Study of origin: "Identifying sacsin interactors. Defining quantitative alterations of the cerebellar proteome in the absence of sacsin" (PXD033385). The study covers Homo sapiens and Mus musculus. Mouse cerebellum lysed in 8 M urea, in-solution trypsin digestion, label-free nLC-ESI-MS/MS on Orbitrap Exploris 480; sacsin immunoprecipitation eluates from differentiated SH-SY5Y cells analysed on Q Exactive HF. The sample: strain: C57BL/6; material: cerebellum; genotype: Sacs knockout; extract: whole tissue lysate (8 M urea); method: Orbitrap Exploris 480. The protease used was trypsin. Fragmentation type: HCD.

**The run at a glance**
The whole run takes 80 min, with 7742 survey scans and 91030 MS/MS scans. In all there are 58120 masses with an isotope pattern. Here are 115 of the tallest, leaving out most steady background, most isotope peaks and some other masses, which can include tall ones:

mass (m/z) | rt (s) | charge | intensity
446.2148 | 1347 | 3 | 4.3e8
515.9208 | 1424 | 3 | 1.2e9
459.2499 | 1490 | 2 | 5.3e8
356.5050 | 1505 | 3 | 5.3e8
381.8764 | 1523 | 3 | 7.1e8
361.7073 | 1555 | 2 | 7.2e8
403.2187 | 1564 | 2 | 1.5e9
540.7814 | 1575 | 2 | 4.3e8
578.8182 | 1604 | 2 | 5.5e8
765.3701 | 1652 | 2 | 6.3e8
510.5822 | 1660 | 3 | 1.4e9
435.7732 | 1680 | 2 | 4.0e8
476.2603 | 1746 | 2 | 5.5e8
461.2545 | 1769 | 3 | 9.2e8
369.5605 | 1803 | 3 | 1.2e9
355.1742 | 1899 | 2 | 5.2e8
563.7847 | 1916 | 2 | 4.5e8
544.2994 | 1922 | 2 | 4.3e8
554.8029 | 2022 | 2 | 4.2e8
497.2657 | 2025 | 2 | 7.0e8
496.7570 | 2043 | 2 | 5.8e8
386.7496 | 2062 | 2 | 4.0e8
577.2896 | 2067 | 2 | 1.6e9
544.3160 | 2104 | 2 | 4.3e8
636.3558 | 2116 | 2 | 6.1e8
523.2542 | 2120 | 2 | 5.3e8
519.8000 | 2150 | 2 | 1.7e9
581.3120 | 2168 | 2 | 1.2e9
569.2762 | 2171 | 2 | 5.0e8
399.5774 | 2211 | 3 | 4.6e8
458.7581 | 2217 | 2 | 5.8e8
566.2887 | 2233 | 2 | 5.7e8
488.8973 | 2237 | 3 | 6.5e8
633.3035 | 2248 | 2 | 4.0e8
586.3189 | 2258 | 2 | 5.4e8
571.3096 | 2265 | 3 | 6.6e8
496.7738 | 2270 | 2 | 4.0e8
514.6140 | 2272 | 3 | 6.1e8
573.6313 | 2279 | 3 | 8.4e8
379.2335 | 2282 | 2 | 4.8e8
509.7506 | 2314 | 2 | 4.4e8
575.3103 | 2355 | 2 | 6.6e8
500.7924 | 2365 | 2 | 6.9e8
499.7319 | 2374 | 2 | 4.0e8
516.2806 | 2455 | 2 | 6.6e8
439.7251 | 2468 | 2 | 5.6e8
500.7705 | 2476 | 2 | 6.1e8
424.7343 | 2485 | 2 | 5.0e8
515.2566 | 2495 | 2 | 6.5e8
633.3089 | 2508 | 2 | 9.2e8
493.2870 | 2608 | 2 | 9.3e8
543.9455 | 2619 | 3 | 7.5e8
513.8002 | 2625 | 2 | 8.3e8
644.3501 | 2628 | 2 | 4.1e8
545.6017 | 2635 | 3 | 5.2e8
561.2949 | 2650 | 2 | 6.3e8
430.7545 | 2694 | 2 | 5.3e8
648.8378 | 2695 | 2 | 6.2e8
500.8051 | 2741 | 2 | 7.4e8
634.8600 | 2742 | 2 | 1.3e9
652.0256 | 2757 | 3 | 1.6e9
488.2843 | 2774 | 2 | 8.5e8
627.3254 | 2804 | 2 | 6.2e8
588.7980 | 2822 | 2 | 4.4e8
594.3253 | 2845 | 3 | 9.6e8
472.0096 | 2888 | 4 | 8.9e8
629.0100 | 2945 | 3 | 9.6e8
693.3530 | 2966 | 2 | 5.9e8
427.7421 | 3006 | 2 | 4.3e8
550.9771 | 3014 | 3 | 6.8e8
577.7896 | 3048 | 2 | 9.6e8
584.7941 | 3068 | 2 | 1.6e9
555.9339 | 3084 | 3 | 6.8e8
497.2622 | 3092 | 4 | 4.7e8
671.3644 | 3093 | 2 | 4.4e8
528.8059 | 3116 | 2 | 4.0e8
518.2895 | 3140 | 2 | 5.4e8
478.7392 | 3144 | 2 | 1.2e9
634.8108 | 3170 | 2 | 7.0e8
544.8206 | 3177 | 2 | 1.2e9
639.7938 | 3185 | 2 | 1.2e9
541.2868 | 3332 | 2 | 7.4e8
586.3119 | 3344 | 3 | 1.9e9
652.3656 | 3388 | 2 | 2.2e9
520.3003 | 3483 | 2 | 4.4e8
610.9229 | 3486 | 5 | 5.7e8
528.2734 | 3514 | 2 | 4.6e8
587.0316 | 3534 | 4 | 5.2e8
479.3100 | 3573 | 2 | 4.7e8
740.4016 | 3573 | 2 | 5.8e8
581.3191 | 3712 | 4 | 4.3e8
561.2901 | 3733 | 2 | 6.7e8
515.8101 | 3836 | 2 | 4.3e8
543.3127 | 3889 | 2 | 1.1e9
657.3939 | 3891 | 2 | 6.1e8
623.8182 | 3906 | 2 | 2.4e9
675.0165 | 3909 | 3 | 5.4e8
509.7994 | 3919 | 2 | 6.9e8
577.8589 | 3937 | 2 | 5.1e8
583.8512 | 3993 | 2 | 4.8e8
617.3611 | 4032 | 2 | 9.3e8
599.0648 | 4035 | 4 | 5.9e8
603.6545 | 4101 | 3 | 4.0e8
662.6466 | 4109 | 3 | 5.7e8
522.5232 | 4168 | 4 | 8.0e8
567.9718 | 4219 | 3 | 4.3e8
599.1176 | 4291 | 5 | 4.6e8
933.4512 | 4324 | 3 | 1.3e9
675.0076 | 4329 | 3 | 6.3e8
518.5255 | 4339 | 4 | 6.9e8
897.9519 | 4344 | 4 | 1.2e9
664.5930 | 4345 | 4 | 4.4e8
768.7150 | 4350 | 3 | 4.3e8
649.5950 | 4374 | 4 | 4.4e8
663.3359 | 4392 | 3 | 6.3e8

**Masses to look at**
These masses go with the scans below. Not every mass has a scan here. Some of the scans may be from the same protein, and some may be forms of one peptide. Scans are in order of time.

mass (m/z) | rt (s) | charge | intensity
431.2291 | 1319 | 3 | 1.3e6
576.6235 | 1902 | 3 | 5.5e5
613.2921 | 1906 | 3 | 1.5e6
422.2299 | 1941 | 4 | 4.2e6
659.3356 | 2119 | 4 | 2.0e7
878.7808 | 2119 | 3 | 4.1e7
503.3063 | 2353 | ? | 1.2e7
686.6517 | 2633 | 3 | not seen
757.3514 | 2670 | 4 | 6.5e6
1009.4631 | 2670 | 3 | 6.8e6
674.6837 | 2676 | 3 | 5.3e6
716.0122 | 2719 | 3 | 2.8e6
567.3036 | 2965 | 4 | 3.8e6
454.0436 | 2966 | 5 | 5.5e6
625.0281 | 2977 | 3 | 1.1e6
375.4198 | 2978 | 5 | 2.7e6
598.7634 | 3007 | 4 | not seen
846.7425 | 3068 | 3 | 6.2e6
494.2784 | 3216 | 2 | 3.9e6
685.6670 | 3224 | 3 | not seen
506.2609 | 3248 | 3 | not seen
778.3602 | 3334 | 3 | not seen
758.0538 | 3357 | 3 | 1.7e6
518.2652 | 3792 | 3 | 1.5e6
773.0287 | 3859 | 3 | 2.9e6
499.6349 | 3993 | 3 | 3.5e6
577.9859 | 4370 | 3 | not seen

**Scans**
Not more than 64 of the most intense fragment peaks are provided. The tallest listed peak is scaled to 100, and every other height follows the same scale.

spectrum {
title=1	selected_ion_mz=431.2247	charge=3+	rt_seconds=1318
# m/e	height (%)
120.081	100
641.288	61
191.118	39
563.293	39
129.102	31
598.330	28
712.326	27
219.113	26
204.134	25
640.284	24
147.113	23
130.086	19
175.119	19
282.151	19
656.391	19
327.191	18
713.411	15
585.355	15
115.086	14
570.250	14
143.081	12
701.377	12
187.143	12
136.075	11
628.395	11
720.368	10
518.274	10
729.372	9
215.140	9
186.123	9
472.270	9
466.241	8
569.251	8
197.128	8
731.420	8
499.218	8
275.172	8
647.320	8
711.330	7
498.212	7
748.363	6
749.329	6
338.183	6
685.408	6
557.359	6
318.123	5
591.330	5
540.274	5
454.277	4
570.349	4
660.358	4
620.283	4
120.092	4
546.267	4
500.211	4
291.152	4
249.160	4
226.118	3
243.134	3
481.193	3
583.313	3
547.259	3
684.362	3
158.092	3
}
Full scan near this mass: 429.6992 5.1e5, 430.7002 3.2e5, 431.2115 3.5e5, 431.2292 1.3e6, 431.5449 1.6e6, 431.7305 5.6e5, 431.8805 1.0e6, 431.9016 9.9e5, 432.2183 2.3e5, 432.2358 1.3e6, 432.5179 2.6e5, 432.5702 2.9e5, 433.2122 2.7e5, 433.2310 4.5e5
Peak annotations:
- 175.12: y1
- 338.18: y2
- 466.24: y3
- 563.29: y4
- 282.15: y4^2+
- 547.26: y9^2+
- 598.33: b6
- 729.37: b7
- 158.09: y1-NH3
- 546.27: y4-NH3
- 291.15: b6-NH3^2+
- 701.38: a7
- 136.08: imm. Y
Assignment: VVRGEGMPQYR - 99%
Source protein: DnaJ homolog subfamily A member 2 (Dnaja2, Q9QYJ0)

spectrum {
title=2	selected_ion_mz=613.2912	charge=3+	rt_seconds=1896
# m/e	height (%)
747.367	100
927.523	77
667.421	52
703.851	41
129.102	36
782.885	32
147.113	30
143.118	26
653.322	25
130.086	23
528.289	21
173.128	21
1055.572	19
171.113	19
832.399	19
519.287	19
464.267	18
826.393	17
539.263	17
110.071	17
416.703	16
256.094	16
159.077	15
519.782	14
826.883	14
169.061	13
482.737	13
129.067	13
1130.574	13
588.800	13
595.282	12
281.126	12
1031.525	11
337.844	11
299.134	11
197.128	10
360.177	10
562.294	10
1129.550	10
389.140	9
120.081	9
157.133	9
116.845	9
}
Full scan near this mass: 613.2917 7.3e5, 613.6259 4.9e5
Peak annotations:
- 147.11: y1
- 482.74: y8^2+
- 539.26: y9^2+
- 588.80: y10^2+
- 653.32: y11^2+
- 703.85: y12^2+
- 747.37: y13^2+
- 782.89: y14^2+
- 826.39: y15^2+
- 129.10: y1-H2O
- 130.09: y1-NH3
- 281.13: y5-NH3^2+
- 169.06: b2-H2O
- 256.09: b3-H2O
- 159.08: a2
Assignment: EGSASTEVLRTEAEQCK - 99%
Source protein: U5 small nuclear ribonucleoprotein 200 kDa helicase (Snrnp200, Q6P4T2)

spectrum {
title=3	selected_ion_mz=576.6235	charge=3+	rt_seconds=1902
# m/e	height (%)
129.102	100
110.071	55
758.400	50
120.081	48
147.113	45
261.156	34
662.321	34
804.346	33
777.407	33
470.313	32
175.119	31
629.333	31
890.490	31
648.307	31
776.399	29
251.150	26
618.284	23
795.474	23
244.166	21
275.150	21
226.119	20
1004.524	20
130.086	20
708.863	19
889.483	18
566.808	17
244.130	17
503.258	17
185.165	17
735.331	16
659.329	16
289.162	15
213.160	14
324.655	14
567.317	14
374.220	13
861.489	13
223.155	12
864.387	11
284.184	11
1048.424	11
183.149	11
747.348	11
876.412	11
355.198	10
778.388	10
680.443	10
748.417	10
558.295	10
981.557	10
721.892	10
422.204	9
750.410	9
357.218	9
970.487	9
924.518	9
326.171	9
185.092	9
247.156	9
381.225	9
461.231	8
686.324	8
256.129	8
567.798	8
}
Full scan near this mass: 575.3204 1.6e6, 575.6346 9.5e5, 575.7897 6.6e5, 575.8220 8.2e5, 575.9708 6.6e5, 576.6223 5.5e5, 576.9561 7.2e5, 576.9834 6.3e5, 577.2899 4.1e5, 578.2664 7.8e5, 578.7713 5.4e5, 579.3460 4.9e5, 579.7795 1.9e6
Peak annotations:
- 175.12: y1
- 374.22: y3
- 503.26: y4
- 618.28: y5
- 804.35: y7
- 1048.42: y9
- 686.32: y12^2+
- 357.22: b3
- 470.31: b4
- 284.18: b5^2+
- 680.44: b6
- 795.47: b7
- 924.52: b8
Assignment: LRSIPLDEGEDEAQR - 99%
Source protein: Cytoplasmic dynein 1 heavy chain 1 (Dync1h1, Q9JHU4)

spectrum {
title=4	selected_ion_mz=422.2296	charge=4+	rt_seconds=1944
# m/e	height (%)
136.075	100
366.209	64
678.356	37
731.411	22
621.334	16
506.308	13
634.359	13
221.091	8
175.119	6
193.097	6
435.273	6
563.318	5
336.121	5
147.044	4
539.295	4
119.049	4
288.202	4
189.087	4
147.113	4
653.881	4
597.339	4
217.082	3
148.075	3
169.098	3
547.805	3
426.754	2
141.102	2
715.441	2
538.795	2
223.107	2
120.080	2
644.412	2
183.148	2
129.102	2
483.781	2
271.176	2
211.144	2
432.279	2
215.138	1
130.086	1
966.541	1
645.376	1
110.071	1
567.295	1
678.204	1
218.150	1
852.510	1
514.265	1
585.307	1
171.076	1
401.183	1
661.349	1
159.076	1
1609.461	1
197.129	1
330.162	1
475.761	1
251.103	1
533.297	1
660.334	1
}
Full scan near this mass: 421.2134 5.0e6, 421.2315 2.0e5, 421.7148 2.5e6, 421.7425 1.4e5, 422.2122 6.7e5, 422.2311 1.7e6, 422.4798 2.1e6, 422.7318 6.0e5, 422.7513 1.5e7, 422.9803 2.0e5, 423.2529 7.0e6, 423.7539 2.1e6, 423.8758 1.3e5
Peak annotations:
- 147.11: y1
- 644.41: y5
- 715.44: y6
- 852.51: y7
- 426.75: y7^2+
- 966.54: y8
- 483.78: y8^2+
- 547.81: y9^2+
- 597.34: y10^2+
- 653.88: y11^2+
- 251.10: b2
- 129.10: y1-H2O
- 130.09: y1-NH3
- 538.80: y9-H2O^2+
- 539.30: y9-NH3^2+
- 645.38: y11-NH3^2+
- 223.11: a2
- 330.16: internal SEL
- 110.07: imm. H
- 136.08: imm. Y
Assignment: YSELVQNHADLLRK - 99%
Source protein: Huntingtin-interacting protein 1 (Hip1, Q8VD75)
Apparently also in the isolation window: IPAMTIAK, 2+, precursor 422.75. Ions: b2 211.14, y2 218.15, y4 432.28, b5 514.27, y5 563.32, y6 634.36, y7 731.41

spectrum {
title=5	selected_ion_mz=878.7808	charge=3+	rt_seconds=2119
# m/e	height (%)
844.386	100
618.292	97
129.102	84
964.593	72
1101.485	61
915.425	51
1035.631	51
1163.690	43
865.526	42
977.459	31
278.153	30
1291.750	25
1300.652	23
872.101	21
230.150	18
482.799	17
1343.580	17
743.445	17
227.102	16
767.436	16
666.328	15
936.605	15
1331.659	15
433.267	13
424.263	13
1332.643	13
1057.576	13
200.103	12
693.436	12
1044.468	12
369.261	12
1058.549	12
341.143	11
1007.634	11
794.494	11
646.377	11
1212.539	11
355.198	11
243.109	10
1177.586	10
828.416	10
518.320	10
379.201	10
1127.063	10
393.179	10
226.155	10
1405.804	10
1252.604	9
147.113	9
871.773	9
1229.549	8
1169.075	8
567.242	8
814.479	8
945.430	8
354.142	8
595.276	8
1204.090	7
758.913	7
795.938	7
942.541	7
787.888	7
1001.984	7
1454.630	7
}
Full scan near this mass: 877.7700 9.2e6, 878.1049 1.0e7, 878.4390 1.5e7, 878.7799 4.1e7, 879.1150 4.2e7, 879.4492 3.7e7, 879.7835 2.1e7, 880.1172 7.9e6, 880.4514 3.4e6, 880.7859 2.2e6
Peak annotations:
- 147.11: y1
- 278.15: y2
- 393.18: y3
- 618.29: y5
- 844.39: y7
- 915.43: y8
- 1044.47: y9
- 1101.49: y10
- 1229.55: y11
- 1343.58: y12
- 369.26: b3
- 693.44: b6
- 794.49: b7
- 865.53: b8
- 433.27: b8^2+
- 964.59: b9
- 482.80: b9^2+
- 1035.63: b10
- 518.32: b10^2+
- 1163.69: b11
- 1291.75: b12
- 646.38: b12^2+
- 1405.80: b13
- 767.44: b14^2+
- 795.94: b15^2+
- 129.10: y1-H2O
- 1454.63: y13-NH3
- 424.26: b8-H2O^2+
- 758.91: b14-NH3^2+
- 936.61: a9
- 1007.63: a10
- 200.10: internal AQ
- 227.10: internal PE
- 243.11: internal QN
- 341.14: internal PQD
- 567.24: internal PEPQD
Assignment: VLRPQVTAVAQQNQGEAPEPQDMK - 99%
Source protein: Cytoplasmic dynein 1 heavy chain 1 (Dync1h1, Q9JHU4)
Apparently also in the isolation window: KPYQLIAQDNEPEKPVADSETKM, 3+, precursor 877.77. Ions: b2 226.16, y3 379.20, y5 595.28, b6 743.45, b7 814.48, b8 942.54, y9 977.46, b11 1300.65, y12 1331.66

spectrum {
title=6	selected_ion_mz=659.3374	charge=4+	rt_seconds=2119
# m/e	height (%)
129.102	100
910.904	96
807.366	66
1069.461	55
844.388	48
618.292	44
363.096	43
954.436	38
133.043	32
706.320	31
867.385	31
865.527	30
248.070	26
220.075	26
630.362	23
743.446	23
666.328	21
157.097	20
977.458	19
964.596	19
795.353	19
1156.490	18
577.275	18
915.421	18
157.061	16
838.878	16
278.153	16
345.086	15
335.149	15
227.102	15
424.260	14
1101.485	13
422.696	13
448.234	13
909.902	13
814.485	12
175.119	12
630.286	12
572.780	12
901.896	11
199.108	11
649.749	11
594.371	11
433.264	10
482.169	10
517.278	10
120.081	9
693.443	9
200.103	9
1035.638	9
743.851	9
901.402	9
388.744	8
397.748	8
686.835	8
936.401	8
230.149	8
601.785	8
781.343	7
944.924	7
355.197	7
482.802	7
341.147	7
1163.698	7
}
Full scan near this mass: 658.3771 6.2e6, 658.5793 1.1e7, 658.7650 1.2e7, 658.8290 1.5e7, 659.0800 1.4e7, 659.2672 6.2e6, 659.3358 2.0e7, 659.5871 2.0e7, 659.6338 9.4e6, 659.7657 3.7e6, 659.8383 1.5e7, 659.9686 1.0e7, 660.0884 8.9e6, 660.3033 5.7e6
The same neutral mass as scan 5, in a different charge state and at about the same time. Shared peaks include that scan's b9^2+, b10, b11, y2, y5, y7, y8 and y10.
Peak annotations:
- 278.15: y2
- 618.29: y5
- 844.39: y7
- 422.70: y7^2+
- 915.42: y8
- 1101.49: y10
- 594.37: b5
- 693.44: b6
- 397.75: b7^2+
- 865.53: b8
- 433.26: b8^2+
- 964.60: b9
- 482.80: b9^2+
- 1035.64: b10
- 1163.70: b11
- 129.10: y1-H2O
- 388.74: b7-H2O^2+
- 424.26: b8-H2O^2+
- 341.15: internal PQD
Assignment: VLRPQVTAVAQQNQGEAPEPQDMK - 99%
Source protein: Cytoplasmic dynein 1 heavy chain 1 (Dync1h1, Q9JHU4)
Apparently also in the isolation window: C(+57.02)SDFTEEIC(+57.02)R, 2+, precursor 658.77. Ions: y1 175.12, b2 248.07, y2 335.15, b3 363.10, y3 448.23, y4 577.28, y5 706.32, y6 807.37, y7 954.44, y8 1069.46, y9 1156.49

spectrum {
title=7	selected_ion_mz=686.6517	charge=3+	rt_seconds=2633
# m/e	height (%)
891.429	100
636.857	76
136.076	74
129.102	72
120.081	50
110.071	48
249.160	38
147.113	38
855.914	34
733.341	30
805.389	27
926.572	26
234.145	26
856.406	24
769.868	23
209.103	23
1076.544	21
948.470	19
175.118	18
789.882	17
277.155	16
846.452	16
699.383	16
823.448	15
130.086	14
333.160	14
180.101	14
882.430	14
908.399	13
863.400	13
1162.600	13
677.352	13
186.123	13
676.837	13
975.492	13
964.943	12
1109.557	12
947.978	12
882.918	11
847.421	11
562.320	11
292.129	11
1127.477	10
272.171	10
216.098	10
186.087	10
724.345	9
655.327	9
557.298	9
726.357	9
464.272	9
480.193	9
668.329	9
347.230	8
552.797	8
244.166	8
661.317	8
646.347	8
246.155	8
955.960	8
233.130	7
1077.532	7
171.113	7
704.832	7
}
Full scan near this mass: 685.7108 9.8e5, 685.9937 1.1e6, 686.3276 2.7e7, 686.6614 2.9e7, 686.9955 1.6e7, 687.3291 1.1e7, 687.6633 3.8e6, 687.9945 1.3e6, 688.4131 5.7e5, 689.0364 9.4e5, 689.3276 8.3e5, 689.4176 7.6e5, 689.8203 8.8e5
Peak annotations:
- 147.11: y1
- 234.15: y2
- 347.23: y3
- 562.32: y5
- 699.38: y6
- 846.45: y7
- 975.49: y8
- 1076.54: y9
- 661.32: y11^2+
- 704.83: y12^2+
- 733.34: y13^2+
- 789.88: y14^2+
- 863.40: y15^2+
- 333.16: b3
- 480.19: b4
- 129.10: y1-H2O
- 130.09: y1-NH3
- 724.35: y13-H2O^2+
- 110.07: imm. H
- 120.08: imm. F
Assignment: FGQM(+15.99)LGSNMTEFHSQISK - 99%
Source protein: Cytoplasmic dynein 1 heavy chain 1 (Dync1h1, Q9JHU4)

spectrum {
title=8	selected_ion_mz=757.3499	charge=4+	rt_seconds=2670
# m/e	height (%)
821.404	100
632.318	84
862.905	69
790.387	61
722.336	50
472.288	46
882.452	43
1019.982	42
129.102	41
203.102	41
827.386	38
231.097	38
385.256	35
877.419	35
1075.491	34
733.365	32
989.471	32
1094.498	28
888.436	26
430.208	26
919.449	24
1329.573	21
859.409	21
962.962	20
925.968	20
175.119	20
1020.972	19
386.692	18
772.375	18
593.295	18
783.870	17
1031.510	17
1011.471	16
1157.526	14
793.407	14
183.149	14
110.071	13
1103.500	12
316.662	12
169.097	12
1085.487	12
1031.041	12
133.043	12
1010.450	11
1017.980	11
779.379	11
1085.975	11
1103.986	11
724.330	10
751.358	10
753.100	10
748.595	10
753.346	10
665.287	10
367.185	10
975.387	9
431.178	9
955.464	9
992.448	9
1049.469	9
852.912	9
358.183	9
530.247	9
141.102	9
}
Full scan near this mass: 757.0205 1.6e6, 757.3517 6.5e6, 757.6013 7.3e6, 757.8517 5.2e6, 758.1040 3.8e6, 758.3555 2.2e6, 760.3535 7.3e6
Peak annotations:
- 175.12: y1
- 385.26: y3
- 472.29: y4
- 632.32: y5
- 316.66: y5^2+
- 733.37: y6
- 367.19: y6^2+
- 790.39: y7
- 877.42: y8
- 992.45: y9
- 1049.47: y10
- 1103.50: y22^2+
- 593.30: b5
- 722.34: b6
- 821.40: b7
- 779.38: b15^2+
- 852.91: b16^2+
- 888.44: b17^2+
- 989.47: b19^2+
- 1017.98: b20^2+
- 1075.49: b21^2+
- 358.18: y6-H2O^2+
- 772.38: y7-H2O
- 386.69: y7-H2O^2+
- 859.41: y8-H2O
- 430.21: y8-H2O^2+
- 1010.45: y20-H2O^2+
- 1094.50: y22-H2O^2+
- 530.25: b10-NH3^2+
- 793.41: a7
- 753.10: parent-NH3^4+
- 141.10: internal PA-CO
- 169.10: internal PA
- 431.18: internal SDVE
- 110.07: imm. H
- 133.04: imm. C(cam)
- 753.35: parent-NH3^4+ isotope
Assignment: KYSDVEVPASVTGHSFASDGDSGTC(+57.02)SPLR - 99%
Source protein: Alpha-adducin (Add1, Q9QYC0)

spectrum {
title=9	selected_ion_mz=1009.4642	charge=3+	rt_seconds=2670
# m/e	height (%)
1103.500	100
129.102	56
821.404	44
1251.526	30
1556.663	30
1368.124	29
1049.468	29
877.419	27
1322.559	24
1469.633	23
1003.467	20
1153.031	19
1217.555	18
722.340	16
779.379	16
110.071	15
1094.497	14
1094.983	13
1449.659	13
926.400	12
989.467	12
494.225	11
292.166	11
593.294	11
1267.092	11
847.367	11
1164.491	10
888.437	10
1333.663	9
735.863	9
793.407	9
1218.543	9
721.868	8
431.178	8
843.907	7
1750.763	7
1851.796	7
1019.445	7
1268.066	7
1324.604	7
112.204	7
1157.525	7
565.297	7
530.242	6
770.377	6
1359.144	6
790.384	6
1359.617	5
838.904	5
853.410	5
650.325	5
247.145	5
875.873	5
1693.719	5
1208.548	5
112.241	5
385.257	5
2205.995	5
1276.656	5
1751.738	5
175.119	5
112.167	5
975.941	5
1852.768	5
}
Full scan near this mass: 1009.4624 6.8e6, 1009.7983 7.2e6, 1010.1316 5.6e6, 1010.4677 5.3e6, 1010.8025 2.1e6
Same neutral mass as scan 8, at another charge and at about the same time. Shared peaks include that scan's b17^2+, b19^2+, y1, y3, y7, y8, y10 and y22^2+.
Peak annotations:
- 175.12: y1
- 385.26: y3
- 790.38: y7
- 877.42: y8
- 1049.47: y10
- 1164.49: y11
- 1251.53: y12
- 1322.56: y13
- 1469.63: y14
- 1556.66: y15
- 1693.72: y16
- 847.37: y16^2+
- 1750.76: y17
- 875.87: y17^2+
- 1851.80: y18
- 926.40: y18^2+
- 975.94: y19^2+
- 1019.45: y20^2+
- 2206.00: y22
- 1103.50: y22^2+
- 1153.03: y23^2+
- 1217.56: y24^2+
- 1267.09: y25^2+
- 1324.60: y26^2+
- 1368.12: y27^2+
- 1449.66: y28^2+
- 292.17: b2
- 494.23: b4
- 593.29: b5
- 722.34: b6
- 821.40: b7
- 1276.66: b12
- 1333.66: b13
- 735.86: b14^2+
- 779.38: b15^2+
- 888.44: b17^2+
- 989.47: b19^2+
- 1094.50: y22-H2O^2+
- 1094.98: y22-NH3^2+
- 1208.55: y24-H2O^2+
- 1359.62: y27-NH3^2+
- 770.38: b15-H2O^2+
- 843.91: b16-H2O^2+
- 565.30: a5
- 793.41: a7
- 1003.47: parent-H2O^3+
- 431.18: internal SDVE
- 110.07: imm. H
Assignment: KYSDVEVPASVTGHSFASDGDSGTC(+57.02)SPLR - 99%
Source protein: Alpha-adducin (Add1, Q9QYC0)

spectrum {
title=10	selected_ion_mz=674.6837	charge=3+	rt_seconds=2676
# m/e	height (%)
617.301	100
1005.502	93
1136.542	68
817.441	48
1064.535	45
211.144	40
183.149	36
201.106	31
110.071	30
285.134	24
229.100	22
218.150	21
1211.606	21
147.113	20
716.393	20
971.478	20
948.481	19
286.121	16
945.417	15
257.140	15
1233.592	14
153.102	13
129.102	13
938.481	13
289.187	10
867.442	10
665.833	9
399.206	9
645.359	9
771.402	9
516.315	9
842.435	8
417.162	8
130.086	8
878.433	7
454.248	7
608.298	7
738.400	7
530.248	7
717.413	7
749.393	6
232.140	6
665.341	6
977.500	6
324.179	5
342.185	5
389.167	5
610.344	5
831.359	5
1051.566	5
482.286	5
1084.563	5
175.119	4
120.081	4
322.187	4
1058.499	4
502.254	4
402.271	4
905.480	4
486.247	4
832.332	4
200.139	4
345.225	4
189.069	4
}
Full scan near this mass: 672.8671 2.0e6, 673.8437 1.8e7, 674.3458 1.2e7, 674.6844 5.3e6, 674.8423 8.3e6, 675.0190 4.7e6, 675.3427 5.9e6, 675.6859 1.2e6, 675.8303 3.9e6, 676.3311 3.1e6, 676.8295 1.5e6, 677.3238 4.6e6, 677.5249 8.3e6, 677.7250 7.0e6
Peak annotations:
- 175.12: y1
- 232.14: y2
- 345.23: y3
- 482.29: y4
- 610.34: y5
- 738.40: y6
- 867.44: y7
- 938.48: y8
- 1051.57: y9
- 771.40: b7
- 842.44: b8
- 971.48: b9
- 486.25: b9^2+
- 1084.56: b10
- 110.07: imm. H
Assignment: GRVSELEAELAEQQHLGR - 90%
Source protein: Huntingtin-interacting protein 1 (Hip1, Q8VD75)
Apparently also in the isolation window: LPMGMTAENLAAK, 2+, precursor 673.84. Ions: y1 147.11, b2 211.14, y2 218.15, y3 289.19, b3 342.19, b4 399.21, y4 402.27, y5 516.32, b5 530.25, y6 645.36, y7 716.39, y8 817.44, b9 945.42, y9 948.48, y10 1005.50, b10 1058.50, y11 1136.54, y12 1233.59

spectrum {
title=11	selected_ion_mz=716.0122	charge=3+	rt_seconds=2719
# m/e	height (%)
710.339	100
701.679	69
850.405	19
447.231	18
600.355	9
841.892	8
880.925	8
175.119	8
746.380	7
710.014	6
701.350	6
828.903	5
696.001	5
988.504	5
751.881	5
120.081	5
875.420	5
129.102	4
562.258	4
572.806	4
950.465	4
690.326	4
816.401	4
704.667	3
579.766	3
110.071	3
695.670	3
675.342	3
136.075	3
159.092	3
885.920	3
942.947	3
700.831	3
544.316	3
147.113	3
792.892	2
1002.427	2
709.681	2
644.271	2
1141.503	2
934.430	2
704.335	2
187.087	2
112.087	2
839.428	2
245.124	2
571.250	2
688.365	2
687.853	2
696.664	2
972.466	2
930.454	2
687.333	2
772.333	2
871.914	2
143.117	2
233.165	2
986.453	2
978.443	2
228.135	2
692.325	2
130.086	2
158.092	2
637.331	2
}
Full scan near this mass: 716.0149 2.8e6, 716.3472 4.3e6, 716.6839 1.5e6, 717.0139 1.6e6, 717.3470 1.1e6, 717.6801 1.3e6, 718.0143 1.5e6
Peak annotations:
- 175.12: y1
- 447.23: y4
- 562.26: y5
- 675.34: y6
- 746.38: y7
- 875.42: y8
- 988.50: y9
- 572.81: y10^2+
- 637.33: y11^2+
- 687.85: y12^2+
- 751.88: y13^2+
- 816.40: y14^2+
- 880.93: y15^2+
- 772.33: b5
- 1002.43: b7
- 579.77: b8^2+
- 700.83: b10^2+
- 792.89: b12^2+
- 850.41: b13^2+
- 885.92: b14^2+
- 942.95: b15^2+
- 986.45: b16^2+
- 158.09: y1-NH3
- 245.12: y2-NH3
- 871.91: y15-H2O^2+
- 950.47: y16-NH3^2+
- 1141.50: b8-NH3
- 571.25: b8-NH3^2+
- 841.89: b13-NH3^2+
- 934.43: b15-NH3^2+
- 710.01: parent-H2O^3+
- 710.34: parent-NH3^3+
- 112.09: imm. R-NH3
- 159.09: imm. W
Assignment: (+43.01)-WREEQTERLEALDANSR - 40%; else something else - 60%
Source protein: Clathrin light chain A (Clta, O08585), if the peptide is right

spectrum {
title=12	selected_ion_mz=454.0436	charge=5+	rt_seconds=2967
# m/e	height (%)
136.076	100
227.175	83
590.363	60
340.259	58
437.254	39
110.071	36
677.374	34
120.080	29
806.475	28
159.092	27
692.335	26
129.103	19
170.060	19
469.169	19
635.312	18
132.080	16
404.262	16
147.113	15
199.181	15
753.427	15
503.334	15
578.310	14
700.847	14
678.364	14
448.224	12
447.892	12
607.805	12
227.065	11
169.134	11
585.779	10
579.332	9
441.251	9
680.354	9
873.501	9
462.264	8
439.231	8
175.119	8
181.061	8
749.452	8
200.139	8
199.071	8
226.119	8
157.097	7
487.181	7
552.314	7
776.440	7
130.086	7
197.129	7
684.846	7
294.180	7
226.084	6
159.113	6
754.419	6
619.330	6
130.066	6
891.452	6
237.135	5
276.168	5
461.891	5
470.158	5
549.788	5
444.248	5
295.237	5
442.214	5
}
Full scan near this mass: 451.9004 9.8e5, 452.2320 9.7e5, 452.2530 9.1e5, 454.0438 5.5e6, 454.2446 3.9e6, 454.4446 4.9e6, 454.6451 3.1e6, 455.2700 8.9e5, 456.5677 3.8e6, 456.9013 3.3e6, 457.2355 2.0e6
Peak annotations:
- 147.11: y1
- 404.26: y3
- 503.33: y4
- 590.36: y5
- 753.43: y6
- 700.85: b12^2+
- 129.10: y1-H2O
- 130.09: y1-NH3
- 585.78: b10-NH3^2+
- 635.31: b11-NH3^2+
- 692.34: b12-NH3^2+
- 437.25: internal SVHI
- 439.23: internal PQVN
- 552.31: internal PQVNI
- 110.07: imm. H
- 136.08: imm. Y
- 159.09: imm. W
Assignment: WSVHIAMHPQVNIYSVTRK - 90%
Source protein: Fascin (Fscn1, Q61553)

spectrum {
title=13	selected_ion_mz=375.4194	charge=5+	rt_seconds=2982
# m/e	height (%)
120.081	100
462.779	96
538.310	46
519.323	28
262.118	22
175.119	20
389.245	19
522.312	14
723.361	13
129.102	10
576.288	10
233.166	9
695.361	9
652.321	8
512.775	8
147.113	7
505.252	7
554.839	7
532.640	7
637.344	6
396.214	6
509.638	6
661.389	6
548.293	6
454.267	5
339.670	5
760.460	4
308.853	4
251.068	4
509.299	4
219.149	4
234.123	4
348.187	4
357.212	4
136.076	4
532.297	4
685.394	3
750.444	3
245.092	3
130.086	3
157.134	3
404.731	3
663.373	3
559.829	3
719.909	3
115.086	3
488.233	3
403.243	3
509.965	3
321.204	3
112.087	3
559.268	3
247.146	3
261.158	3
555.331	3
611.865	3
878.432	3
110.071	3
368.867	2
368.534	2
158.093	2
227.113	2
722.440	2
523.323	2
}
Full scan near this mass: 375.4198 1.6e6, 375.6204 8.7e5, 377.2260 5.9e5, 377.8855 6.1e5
Peak annotations:
- 175.12: y1
- 522.31: y4
- 389.25: y6^2+
- 462.78: y7^2+
- 308.85: y7^3+
- 519.32: y8^2+
- 554.84: y9^2+
- 611.87: y10^2+
- 685.39: y11^2+
- 509.30: y12^3+
- 538.31: y13^3+
- 261.16: b2
- 348.19: b3
- 158.09: y1-NH3
- 661.39: y5-NH3
- 760.46: y6-NH3
- 454.27: y7-NH3^2+
- 233.17: a2
- 219.15: internal FV-CO
- 234.12: internal FN-CO
- 247.15: internal FV
- 262.12: internal FN
- 403.24: internal FVR
- 505.25: internal SRFN
- 110.07: imm. H
- 112.09: imm. R-NH3
- 120.08: imm. F
- 509.64: y12^3+ isotope
Assignment: IFSRFNALFVRPHIR - 99%
Source protein: Cytoplasmic dynein 1 heavy chain 1 (Dync1h1, Q9JHU4)

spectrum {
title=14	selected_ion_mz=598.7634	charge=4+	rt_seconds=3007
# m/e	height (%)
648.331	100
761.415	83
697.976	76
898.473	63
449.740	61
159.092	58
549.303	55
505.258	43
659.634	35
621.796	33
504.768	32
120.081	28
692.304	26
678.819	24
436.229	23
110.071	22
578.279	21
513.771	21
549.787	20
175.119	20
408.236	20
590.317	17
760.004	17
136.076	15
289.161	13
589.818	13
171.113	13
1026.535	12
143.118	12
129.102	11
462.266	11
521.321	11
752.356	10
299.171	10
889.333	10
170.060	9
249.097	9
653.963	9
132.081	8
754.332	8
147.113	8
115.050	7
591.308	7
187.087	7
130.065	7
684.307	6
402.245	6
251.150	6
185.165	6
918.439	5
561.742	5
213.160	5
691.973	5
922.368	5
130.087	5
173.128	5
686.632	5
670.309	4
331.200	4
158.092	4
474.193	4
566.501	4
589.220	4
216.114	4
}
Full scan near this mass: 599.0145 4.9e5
Peak annotations:
- 175.12: y1
- 289.16: y3
- 402.25: y4
- 578.28: y10^2+
- 621.80: y11^2+
- 678.82: y12^2+
- 752.36: y13^2+
- 659.63: y17^3+
- 697.98: y18^3+
- 760.00: y19^3+
- 115.05: b2
- 889.33: b8
- 922.37: b16^2+
- 158.09: y1-NH3
- 918.44: y8-NH3
- 670.31: y12-NH3^2+
- 474.19: internal DSRD
- 120.08: imm. F
- 136.08: imm. Y
- 159.09: imm. W
Assignment: GGWDSRDDFNSGYRDDFLGGR - 99%
Source protein: Eukaryotic translation initiation factor 4H (Eif4h, Q9WUK2)

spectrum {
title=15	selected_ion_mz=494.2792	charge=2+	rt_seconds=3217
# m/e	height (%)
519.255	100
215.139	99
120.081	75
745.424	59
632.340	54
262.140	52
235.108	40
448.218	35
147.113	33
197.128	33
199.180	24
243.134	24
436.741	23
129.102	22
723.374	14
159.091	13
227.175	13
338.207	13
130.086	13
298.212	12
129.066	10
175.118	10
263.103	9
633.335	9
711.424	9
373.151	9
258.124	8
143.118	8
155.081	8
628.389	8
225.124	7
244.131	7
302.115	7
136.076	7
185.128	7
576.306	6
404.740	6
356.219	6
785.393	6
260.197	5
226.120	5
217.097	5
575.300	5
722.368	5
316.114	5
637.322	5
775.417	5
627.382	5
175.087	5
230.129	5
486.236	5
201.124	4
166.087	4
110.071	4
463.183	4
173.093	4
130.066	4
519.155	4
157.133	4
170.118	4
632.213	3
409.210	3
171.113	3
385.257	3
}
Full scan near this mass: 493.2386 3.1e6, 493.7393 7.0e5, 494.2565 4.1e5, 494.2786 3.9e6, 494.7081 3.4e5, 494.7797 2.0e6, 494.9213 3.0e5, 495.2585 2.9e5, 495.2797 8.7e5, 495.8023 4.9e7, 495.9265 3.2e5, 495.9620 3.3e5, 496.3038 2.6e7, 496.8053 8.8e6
Peak annotations:
- 147.11: y1
- 262.14: y2
- 448.22: y3
- 519.26: y4
- 632.34: y5
- 745.42: y6
- 243.13: b2
- 356.22: b3
- 129.10: y1-H2O
- 130.09: y1-NH3
- 244.13: y2-H2O
- 225.12: b2-H2O
- 338.21: b3-H2O
- 215.14: a2
- 157.13: internal IA-CO
- 185.13: internal IA
- 199.18: internal IL-CO
- 227.18: internal IL
- 230.13: internal AW-CO
- 258.12: internal AW
- 298.21: internal LIA
- 302.12: internal WD
- 373.15: internal AWD
- 486.24: internal IAWD
- 159.09: imm. W
Assignment: EILIAWDK - 99%
Source protein: TBC1 domain family member 4 (Tbc1d4, Q8BYJ6)

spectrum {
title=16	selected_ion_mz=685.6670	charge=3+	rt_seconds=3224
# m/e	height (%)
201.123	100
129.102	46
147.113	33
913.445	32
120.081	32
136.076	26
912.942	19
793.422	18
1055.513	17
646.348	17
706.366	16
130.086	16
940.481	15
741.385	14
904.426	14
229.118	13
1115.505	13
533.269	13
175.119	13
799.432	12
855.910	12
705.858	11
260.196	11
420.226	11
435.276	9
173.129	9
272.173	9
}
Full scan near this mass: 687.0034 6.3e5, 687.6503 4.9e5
Peak annotations:
- 175.12: y1
- 533.27: y4
- 646.35: y5
- 793.42: y6
- 940.48: y7
- 1055.51: y8
- 1115.51: b11
- 120.08: imm. F
Assignment: ERGGNQTSGIDFFITQER - 90%
Source protein: Nonsense-mediated mRNA decay factor SMG9 (Smg9, Q9DB90)

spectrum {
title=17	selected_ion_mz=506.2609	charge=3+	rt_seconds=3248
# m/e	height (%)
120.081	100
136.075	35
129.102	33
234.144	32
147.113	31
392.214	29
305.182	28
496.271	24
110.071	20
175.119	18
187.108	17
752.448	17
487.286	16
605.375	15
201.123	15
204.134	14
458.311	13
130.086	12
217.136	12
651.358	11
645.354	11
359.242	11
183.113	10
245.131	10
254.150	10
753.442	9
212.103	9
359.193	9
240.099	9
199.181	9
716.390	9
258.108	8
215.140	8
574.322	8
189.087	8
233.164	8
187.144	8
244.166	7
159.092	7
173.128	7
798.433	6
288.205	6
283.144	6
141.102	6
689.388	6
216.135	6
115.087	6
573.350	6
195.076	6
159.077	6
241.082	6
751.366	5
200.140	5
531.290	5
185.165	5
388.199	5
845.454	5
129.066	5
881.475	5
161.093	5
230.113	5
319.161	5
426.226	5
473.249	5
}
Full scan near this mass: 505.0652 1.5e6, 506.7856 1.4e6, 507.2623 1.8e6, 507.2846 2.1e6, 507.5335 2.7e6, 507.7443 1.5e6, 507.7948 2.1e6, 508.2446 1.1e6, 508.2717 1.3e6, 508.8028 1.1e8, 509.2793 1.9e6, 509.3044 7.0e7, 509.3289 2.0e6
Peak annotations:
- 147.11: y1
- 204.13: y2
- 574.32: y5
- 645.35: y6
- 716.39: y7
- 245.13: b2
- 473.25: b4
- 129.10: y1-H2O
- 130.09: y1-NH3
- 187.11: y2-NH3
- 217.14: a2
Assignment: MLIDAQEAAEQLGK - 99%
Source protein: a variant or close relative of Rap1 GTPase-GDP dissociation stimulator 1 (Rap1gds1, E9Q912)

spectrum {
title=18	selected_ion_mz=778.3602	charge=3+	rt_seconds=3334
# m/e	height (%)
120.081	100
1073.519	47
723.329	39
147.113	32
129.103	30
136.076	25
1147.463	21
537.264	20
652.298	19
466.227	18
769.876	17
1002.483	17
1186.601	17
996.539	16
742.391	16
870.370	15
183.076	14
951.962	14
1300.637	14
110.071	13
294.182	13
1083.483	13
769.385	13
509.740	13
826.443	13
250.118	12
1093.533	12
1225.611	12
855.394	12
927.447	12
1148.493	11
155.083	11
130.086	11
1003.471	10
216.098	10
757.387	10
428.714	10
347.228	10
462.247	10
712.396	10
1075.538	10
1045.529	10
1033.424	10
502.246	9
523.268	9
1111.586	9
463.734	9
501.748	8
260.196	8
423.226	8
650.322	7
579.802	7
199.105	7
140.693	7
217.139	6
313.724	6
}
Peak annotations:
- 147.11: y1
- 294.18: y2
- 466.23: y4
- 652.30: y6
- 723.33: y7
- 870.37: y8
- 1033.42: y9
- 1147.46: y10
- 742.39: b6
- 1002.48: b8
- 501.75: b8^2+
- 1073.52: b9
- 537.26: b9^2+
- 1186.60: b10
- 1300.64: b11
- 129.10: y1-H2O
- 130.09: y1-NH3
- 428.71: b7-NH3^2+
- 1045.53: a9
- 120.08: imm. F
- 136.08: imm. Y
- 502.25: b8^2+ isotope
Assignment: FPNRLNMEAINYM(+15.99)AADGDFK - 99%
Source protein: Galectin-1 (Lgals1, P16045)

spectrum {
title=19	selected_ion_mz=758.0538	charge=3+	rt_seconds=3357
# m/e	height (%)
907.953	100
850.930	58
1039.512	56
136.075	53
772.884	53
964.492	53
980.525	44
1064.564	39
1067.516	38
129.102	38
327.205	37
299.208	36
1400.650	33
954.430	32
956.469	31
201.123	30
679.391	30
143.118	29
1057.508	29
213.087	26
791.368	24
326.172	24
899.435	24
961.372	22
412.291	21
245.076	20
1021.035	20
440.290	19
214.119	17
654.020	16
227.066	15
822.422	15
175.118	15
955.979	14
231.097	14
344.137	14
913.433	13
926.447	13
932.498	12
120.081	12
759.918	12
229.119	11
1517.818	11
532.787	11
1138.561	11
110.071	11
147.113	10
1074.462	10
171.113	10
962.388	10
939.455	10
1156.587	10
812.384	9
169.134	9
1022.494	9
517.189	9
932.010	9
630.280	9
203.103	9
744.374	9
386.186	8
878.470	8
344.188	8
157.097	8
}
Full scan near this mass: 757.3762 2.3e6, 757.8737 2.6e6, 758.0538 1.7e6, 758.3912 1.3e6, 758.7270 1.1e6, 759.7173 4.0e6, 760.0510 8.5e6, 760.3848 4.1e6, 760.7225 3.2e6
Peak annotations:
- 175.12: y1
- 744.37: y12^2+
- 772.88: y13^2+
- 822.42: y14^2+
- 850.93: y15^2+
- 907.95: y16^2+
- 964.49: y17^2+
- 1021.04: y18^2+
- 231.10: b2
- 1057.51: y9-NH3
- 899.44: y16-NH3^2+
- 955.98: y17-NH3^2+
- 213.09: b2-H2O
- 326.17: b3-H2O
- 203.10: a2
- 214.12: internal GVG
- 110.07: imm. H
- 136.08: imm. Y
Assignment: ETLLNGVGYLHEGLSPMERR as its M+1 isotope - 90%
Source protein: U5 small nuclear ribonucleoprotein 200 kDa helicase (Snrnp200, Q6P4T2)

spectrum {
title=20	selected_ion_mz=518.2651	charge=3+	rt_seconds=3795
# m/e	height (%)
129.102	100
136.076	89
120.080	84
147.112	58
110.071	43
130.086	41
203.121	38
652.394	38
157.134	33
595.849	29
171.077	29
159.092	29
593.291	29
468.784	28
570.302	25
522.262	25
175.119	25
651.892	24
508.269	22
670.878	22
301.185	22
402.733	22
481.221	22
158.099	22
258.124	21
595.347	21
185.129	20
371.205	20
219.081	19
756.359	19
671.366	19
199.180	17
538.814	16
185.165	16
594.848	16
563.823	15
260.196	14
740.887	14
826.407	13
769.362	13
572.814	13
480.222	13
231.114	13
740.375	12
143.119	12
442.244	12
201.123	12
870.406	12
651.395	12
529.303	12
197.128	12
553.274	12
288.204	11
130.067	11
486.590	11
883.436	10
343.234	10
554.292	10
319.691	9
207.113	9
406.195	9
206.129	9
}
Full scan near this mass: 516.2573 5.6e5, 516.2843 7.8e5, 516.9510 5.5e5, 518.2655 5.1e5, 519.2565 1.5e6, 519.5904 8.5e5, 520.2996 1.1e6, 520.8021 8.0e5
Peak annotations:
- 147.11: y1
- 260.20: y2
- 522.26: y4
- 593.29: y5
- 756.36: y6
- 870.41: y7
- 258.12: b2
- 371.21: b3
- 442.24: b4
- 570.30: b5
- 129.10: y1-H2O
- 130.09: y1-NH3
- 343.23: y3-CH4SO
- 553.27: b5-NH3
- 136.08: imm. Y
- 159.09: imm. W
Assignment: WAIAQLNYADM(+15.99)LK - 99%
Source protein: Cytoplasmic dynein 1 heavy chain 1 (Dync1h1, Q9JHU4)

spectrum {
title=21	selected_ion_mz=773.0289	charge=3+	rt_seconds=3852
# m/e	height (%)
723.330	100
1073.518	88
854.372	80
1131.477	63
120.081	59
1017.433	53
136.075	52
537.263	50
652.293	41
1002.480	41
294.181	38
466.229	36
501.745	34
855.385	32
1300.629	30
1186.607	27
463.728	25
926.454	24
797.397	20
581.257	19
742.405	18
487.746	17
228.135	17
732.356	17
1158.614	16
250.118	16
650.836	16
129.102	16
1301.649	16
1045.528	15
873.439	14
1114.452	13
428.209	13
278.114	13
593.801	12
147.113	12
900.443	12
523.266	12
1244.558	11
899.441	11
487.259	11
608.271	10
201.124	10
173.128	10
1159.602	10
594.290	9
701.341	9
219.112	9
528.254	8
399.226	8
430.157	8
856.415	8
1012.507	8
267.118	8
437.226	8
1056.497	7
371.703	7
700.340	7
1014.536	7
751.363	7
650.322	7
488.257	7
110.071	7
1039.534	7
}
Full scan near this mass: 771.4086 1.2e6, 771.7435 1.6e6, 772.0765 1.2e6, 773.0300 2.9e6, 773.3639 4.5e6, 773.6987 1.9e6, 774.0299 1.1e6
Compared with scan 18, this peptide measures about 15.99 Da lighter. Shared peaks include scan 18's b9, b9^2+, b10, y1, y2, y4, y6 and y7. Shifted by that mass: scan 18's y8 to 854.37, y9 to 1017.43, y10 to 1131.48.
Peak annotations:
- 147.11: y1
- 294.18: y2
- 466.23: y4
- 581.26: y5
- 652.29: y6
- 723.33: y7
- 854.37: y8
- 1017.43: y9
- 1131.48: y10
- 1244.56: y11
- 742.41: b6
- 371.70: b6^2+
- 873.44: b7
- 437.23: b7^2+
- 1002.48: b8
- 501.75: b8^2+
- 1073.52: b9
- 537.26: b9^2+
- 1186.61: b10
- 593.80: b10^2+
- 732.36: b12^2+
- 129.10: y1-H2O
- 1114.45: y10-NH3
- 856.42: b7-NH3
- 1056.50: b9-NH3
- 528.25: b9-H2O^2+
- 1045.53: a9
- 1158.61: a10
- 228.14: internal LN
- 250.12: internal NY-CO
- 278.11: internal NY
- 120.08: imm. F
- 136.08: imm. Y
Assignment: FPNRLNMEAINYMAADGDFK - 99%
Source protein: Galectin-1 (Lgals1, P16045)

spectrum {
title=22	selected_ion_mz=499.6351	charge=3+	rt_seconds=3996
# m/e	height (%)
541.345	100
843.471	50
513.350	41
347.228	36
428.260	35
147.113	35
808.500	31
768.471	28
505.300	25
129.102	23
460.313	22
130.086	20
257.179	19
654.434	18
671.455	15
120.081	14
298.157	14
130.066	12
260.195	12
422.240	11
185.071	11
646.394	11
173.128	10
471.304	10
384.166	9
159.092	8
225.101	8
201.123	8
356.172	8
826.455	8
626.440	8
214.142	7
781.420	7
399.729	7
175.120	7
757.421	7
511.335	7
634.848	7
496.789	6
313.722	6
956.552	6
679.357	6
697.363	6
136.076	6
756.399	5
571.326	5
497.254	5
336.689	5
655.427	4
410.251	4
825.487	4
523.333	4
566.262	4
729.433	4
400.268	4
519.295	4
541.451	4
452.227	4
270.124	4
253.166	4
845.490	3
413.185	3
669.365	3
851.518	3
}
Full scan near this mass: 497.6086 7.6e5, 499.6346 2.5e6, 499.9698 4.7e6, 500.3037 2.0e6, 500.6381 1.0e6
Peak annotations:
- 147.11: y1
- 260.20: y2
- 347.23: y3
- 460.31: y4
- 646.39: y5
- 729.43: y6
- 843.47: y7
- 422.24: y7^2+
- 956.55: y8
- 428.26: b4
- 541.35: b5
- 654.43: b6
- 768.47: b7
- 851.52: b8
- 519.30: b9^2+
- 129.10: y1-H2O
- 130.09: y1-NH3
- 253.17: b2-NH3
- 410.25: b4-H2O
- 523.33: b5-H2O
- 400.27: a4
- 513.35: a5
- 173.13: internal SI-CO
- 201.12: internal SI
- 270.12: internal T(-18.01)W
- 384.17: internal NT(-18.01)W
- 159.09: imm. W
Assignment: LRASILNT(-18.01)WISLK - 90%
Source protein: Bifunctional phosphoribosylaminoimidazole carboxylase/phosphoribosylaminoimidazole succinocarboxamide synthetase (Paics, Q9DCL9)

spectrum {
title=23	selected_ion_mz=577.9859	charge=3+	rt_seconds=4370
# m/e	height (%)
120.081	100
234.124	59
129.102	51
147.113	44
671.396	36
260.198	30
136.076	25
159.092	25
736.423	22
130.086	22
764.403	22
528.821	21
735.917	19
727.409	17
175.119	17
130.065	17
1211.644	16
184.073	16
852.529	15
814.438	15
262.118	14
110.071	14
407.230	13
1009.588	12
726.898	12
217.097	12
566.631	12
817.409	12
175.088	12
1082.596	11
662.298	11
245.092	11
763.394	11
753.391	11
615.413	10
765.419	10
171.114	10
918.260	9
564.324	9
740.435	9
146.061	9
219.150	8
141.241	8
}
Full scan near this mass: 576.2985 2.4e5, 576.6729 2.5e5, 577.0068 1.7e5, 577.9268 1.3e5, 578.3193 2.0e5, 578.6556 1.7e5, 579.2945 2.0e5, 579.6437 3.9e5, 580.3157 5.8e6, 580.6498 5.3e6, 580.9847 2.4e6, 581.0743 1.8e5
Peak annotations:
- 147.11: y1
- 260.20: y2
- 615.41: y5
- 528.82: y9^2+
- 671.40: y11^2+
- 735.92: y12^2+
- 262.12: b2
- 129.10: y1-H2O
- 130.09: y1-NH3
- 727.41: y12-NH3^2+
- 245.09: b2-NH3
- 234.12: a2
- 171.11: internal VA
- 120.08: imm. F
- 159.09: imm. W
- 736.42: y12^2+ isotope
Assignment: NFEWVADRVELLLK - 90%
Source protein: Bifunctional phosphoribosylaminoimidazole carboxylase/phosphoribosylaminoimidazole succinocarboxamide synthetase (Paics, Q9DCL9)

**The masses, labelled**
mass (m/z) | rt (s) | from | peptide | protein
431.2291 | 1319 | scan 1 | VVRGEGMPQYR | Dnaja2
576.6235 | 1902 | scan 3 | LRSIPLDEGEDEAQR | Dync1h1
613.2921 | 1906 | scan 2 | EGSASTEVLRTEAEQCK | Snrnp200
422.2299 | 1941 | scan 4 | YSELVQNHADLLRK | Hip1
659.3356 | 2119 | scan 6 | VLRPQVTAVAQQNQGEAPEPQDMK | Dync1h1
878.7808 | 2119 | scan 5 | VLRPQVTAVAQQNQGEAPEPQDMK | Dync1h1
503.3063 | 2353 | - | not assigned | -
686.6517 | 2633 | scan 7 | FGQM(+15.99)LGSNMTEFHSQISK | Dync1h1
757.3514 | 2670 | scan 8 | KYSDVEVPASVTGHSFASDGDSGTC(+57.02)SPLR | Add1
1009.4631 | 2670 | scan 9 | KYSDVEVPASVTGHSFASDGDSGTC(+57.02)SPLR | Add1
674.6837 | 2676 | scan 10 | GRVSELEAELAEQQHLGR | Hip1
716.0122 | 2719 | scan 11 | (+43.01)-WREEQTERLEALDANSR (only a guess) | Clta, if the peptide is right
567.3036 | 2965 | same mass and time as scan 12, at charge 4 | WSVHIAMHPQVNIYSVTRK | Fscn1
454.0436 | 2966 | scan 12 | WSVHIAMHPQVNIYSVTRK | Fscn1
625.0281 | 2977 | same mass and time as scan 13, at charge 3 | IFSRFNALFVRPHIR | Dync1h1
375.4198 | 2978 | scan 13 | IFSRFNALFVRPHIR | Dync1h1
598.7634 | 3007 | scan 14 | GGWDSRDDFNSGYRDDFLGGR | Eif4h
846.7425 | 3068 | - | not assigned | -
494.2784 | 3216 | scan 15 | EILIAWDK | Tbc1d4
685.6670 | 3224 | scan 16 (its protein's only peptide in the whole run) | ERGGNQTSGIDFFITQER | Smg9 (rests on one peptide)
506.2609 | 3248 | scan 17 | MLIDAQEAAEQLGK | a variant or close relative of Rap1gds1
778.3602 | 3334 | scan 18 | FPNRLNMEAINYM(+15.99)AADGDFK | Lgals1
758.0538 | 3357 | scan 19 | ETLLNGVGYLHEGLSPMERR as its M+1 isotope | Snrnp200
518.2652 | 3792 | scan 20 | WAIAQLNYADM(+15.99)LK | Dync1h1
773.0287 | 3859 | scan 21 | FPNRLNMEAINYMAADGDFK | Lgals1
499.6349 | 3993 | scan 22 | LRASILNT(-18.01)WISLK | Paics
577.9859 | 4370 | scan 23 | NFEWVADRVELLLK | Paics

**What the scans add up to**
- Scans 2 and 19: 2 peptides of U5 small nuclear ribonucleoprotein 200 kDa helicase (Snrnp200, Q6P4T2). These scans cover residues 754-770 and 1611-1630 of its 2136 residues.
- Scans 3, 5, 6, 7, 13 and 20: 5 peptides of Cytoplasmic dynein 1 heavy chain 1 (Dync1h1, Q9JHU4). These scans cover residues 481-504, 582-596, 1129-1146, 2380-2394 and 3393-3405 of its 4644 residues.
- Scans 4 and 10: 2 peptides of Huntingtin-interacting protein 1 (Hip1, Q8VD75). These scans cover residues 407-424 and 475-488 of its 1029 residues.
- Scans 22 and 23: 2 peptides of Bifunctional phosphoribosylaminoimidazole carboxylase/phosphoribosylaminoimidazole succinocarboxamide synthetase (Paics, Q9DCL9). These scans cover residues 248-261 and 402-414 of its 425 residues.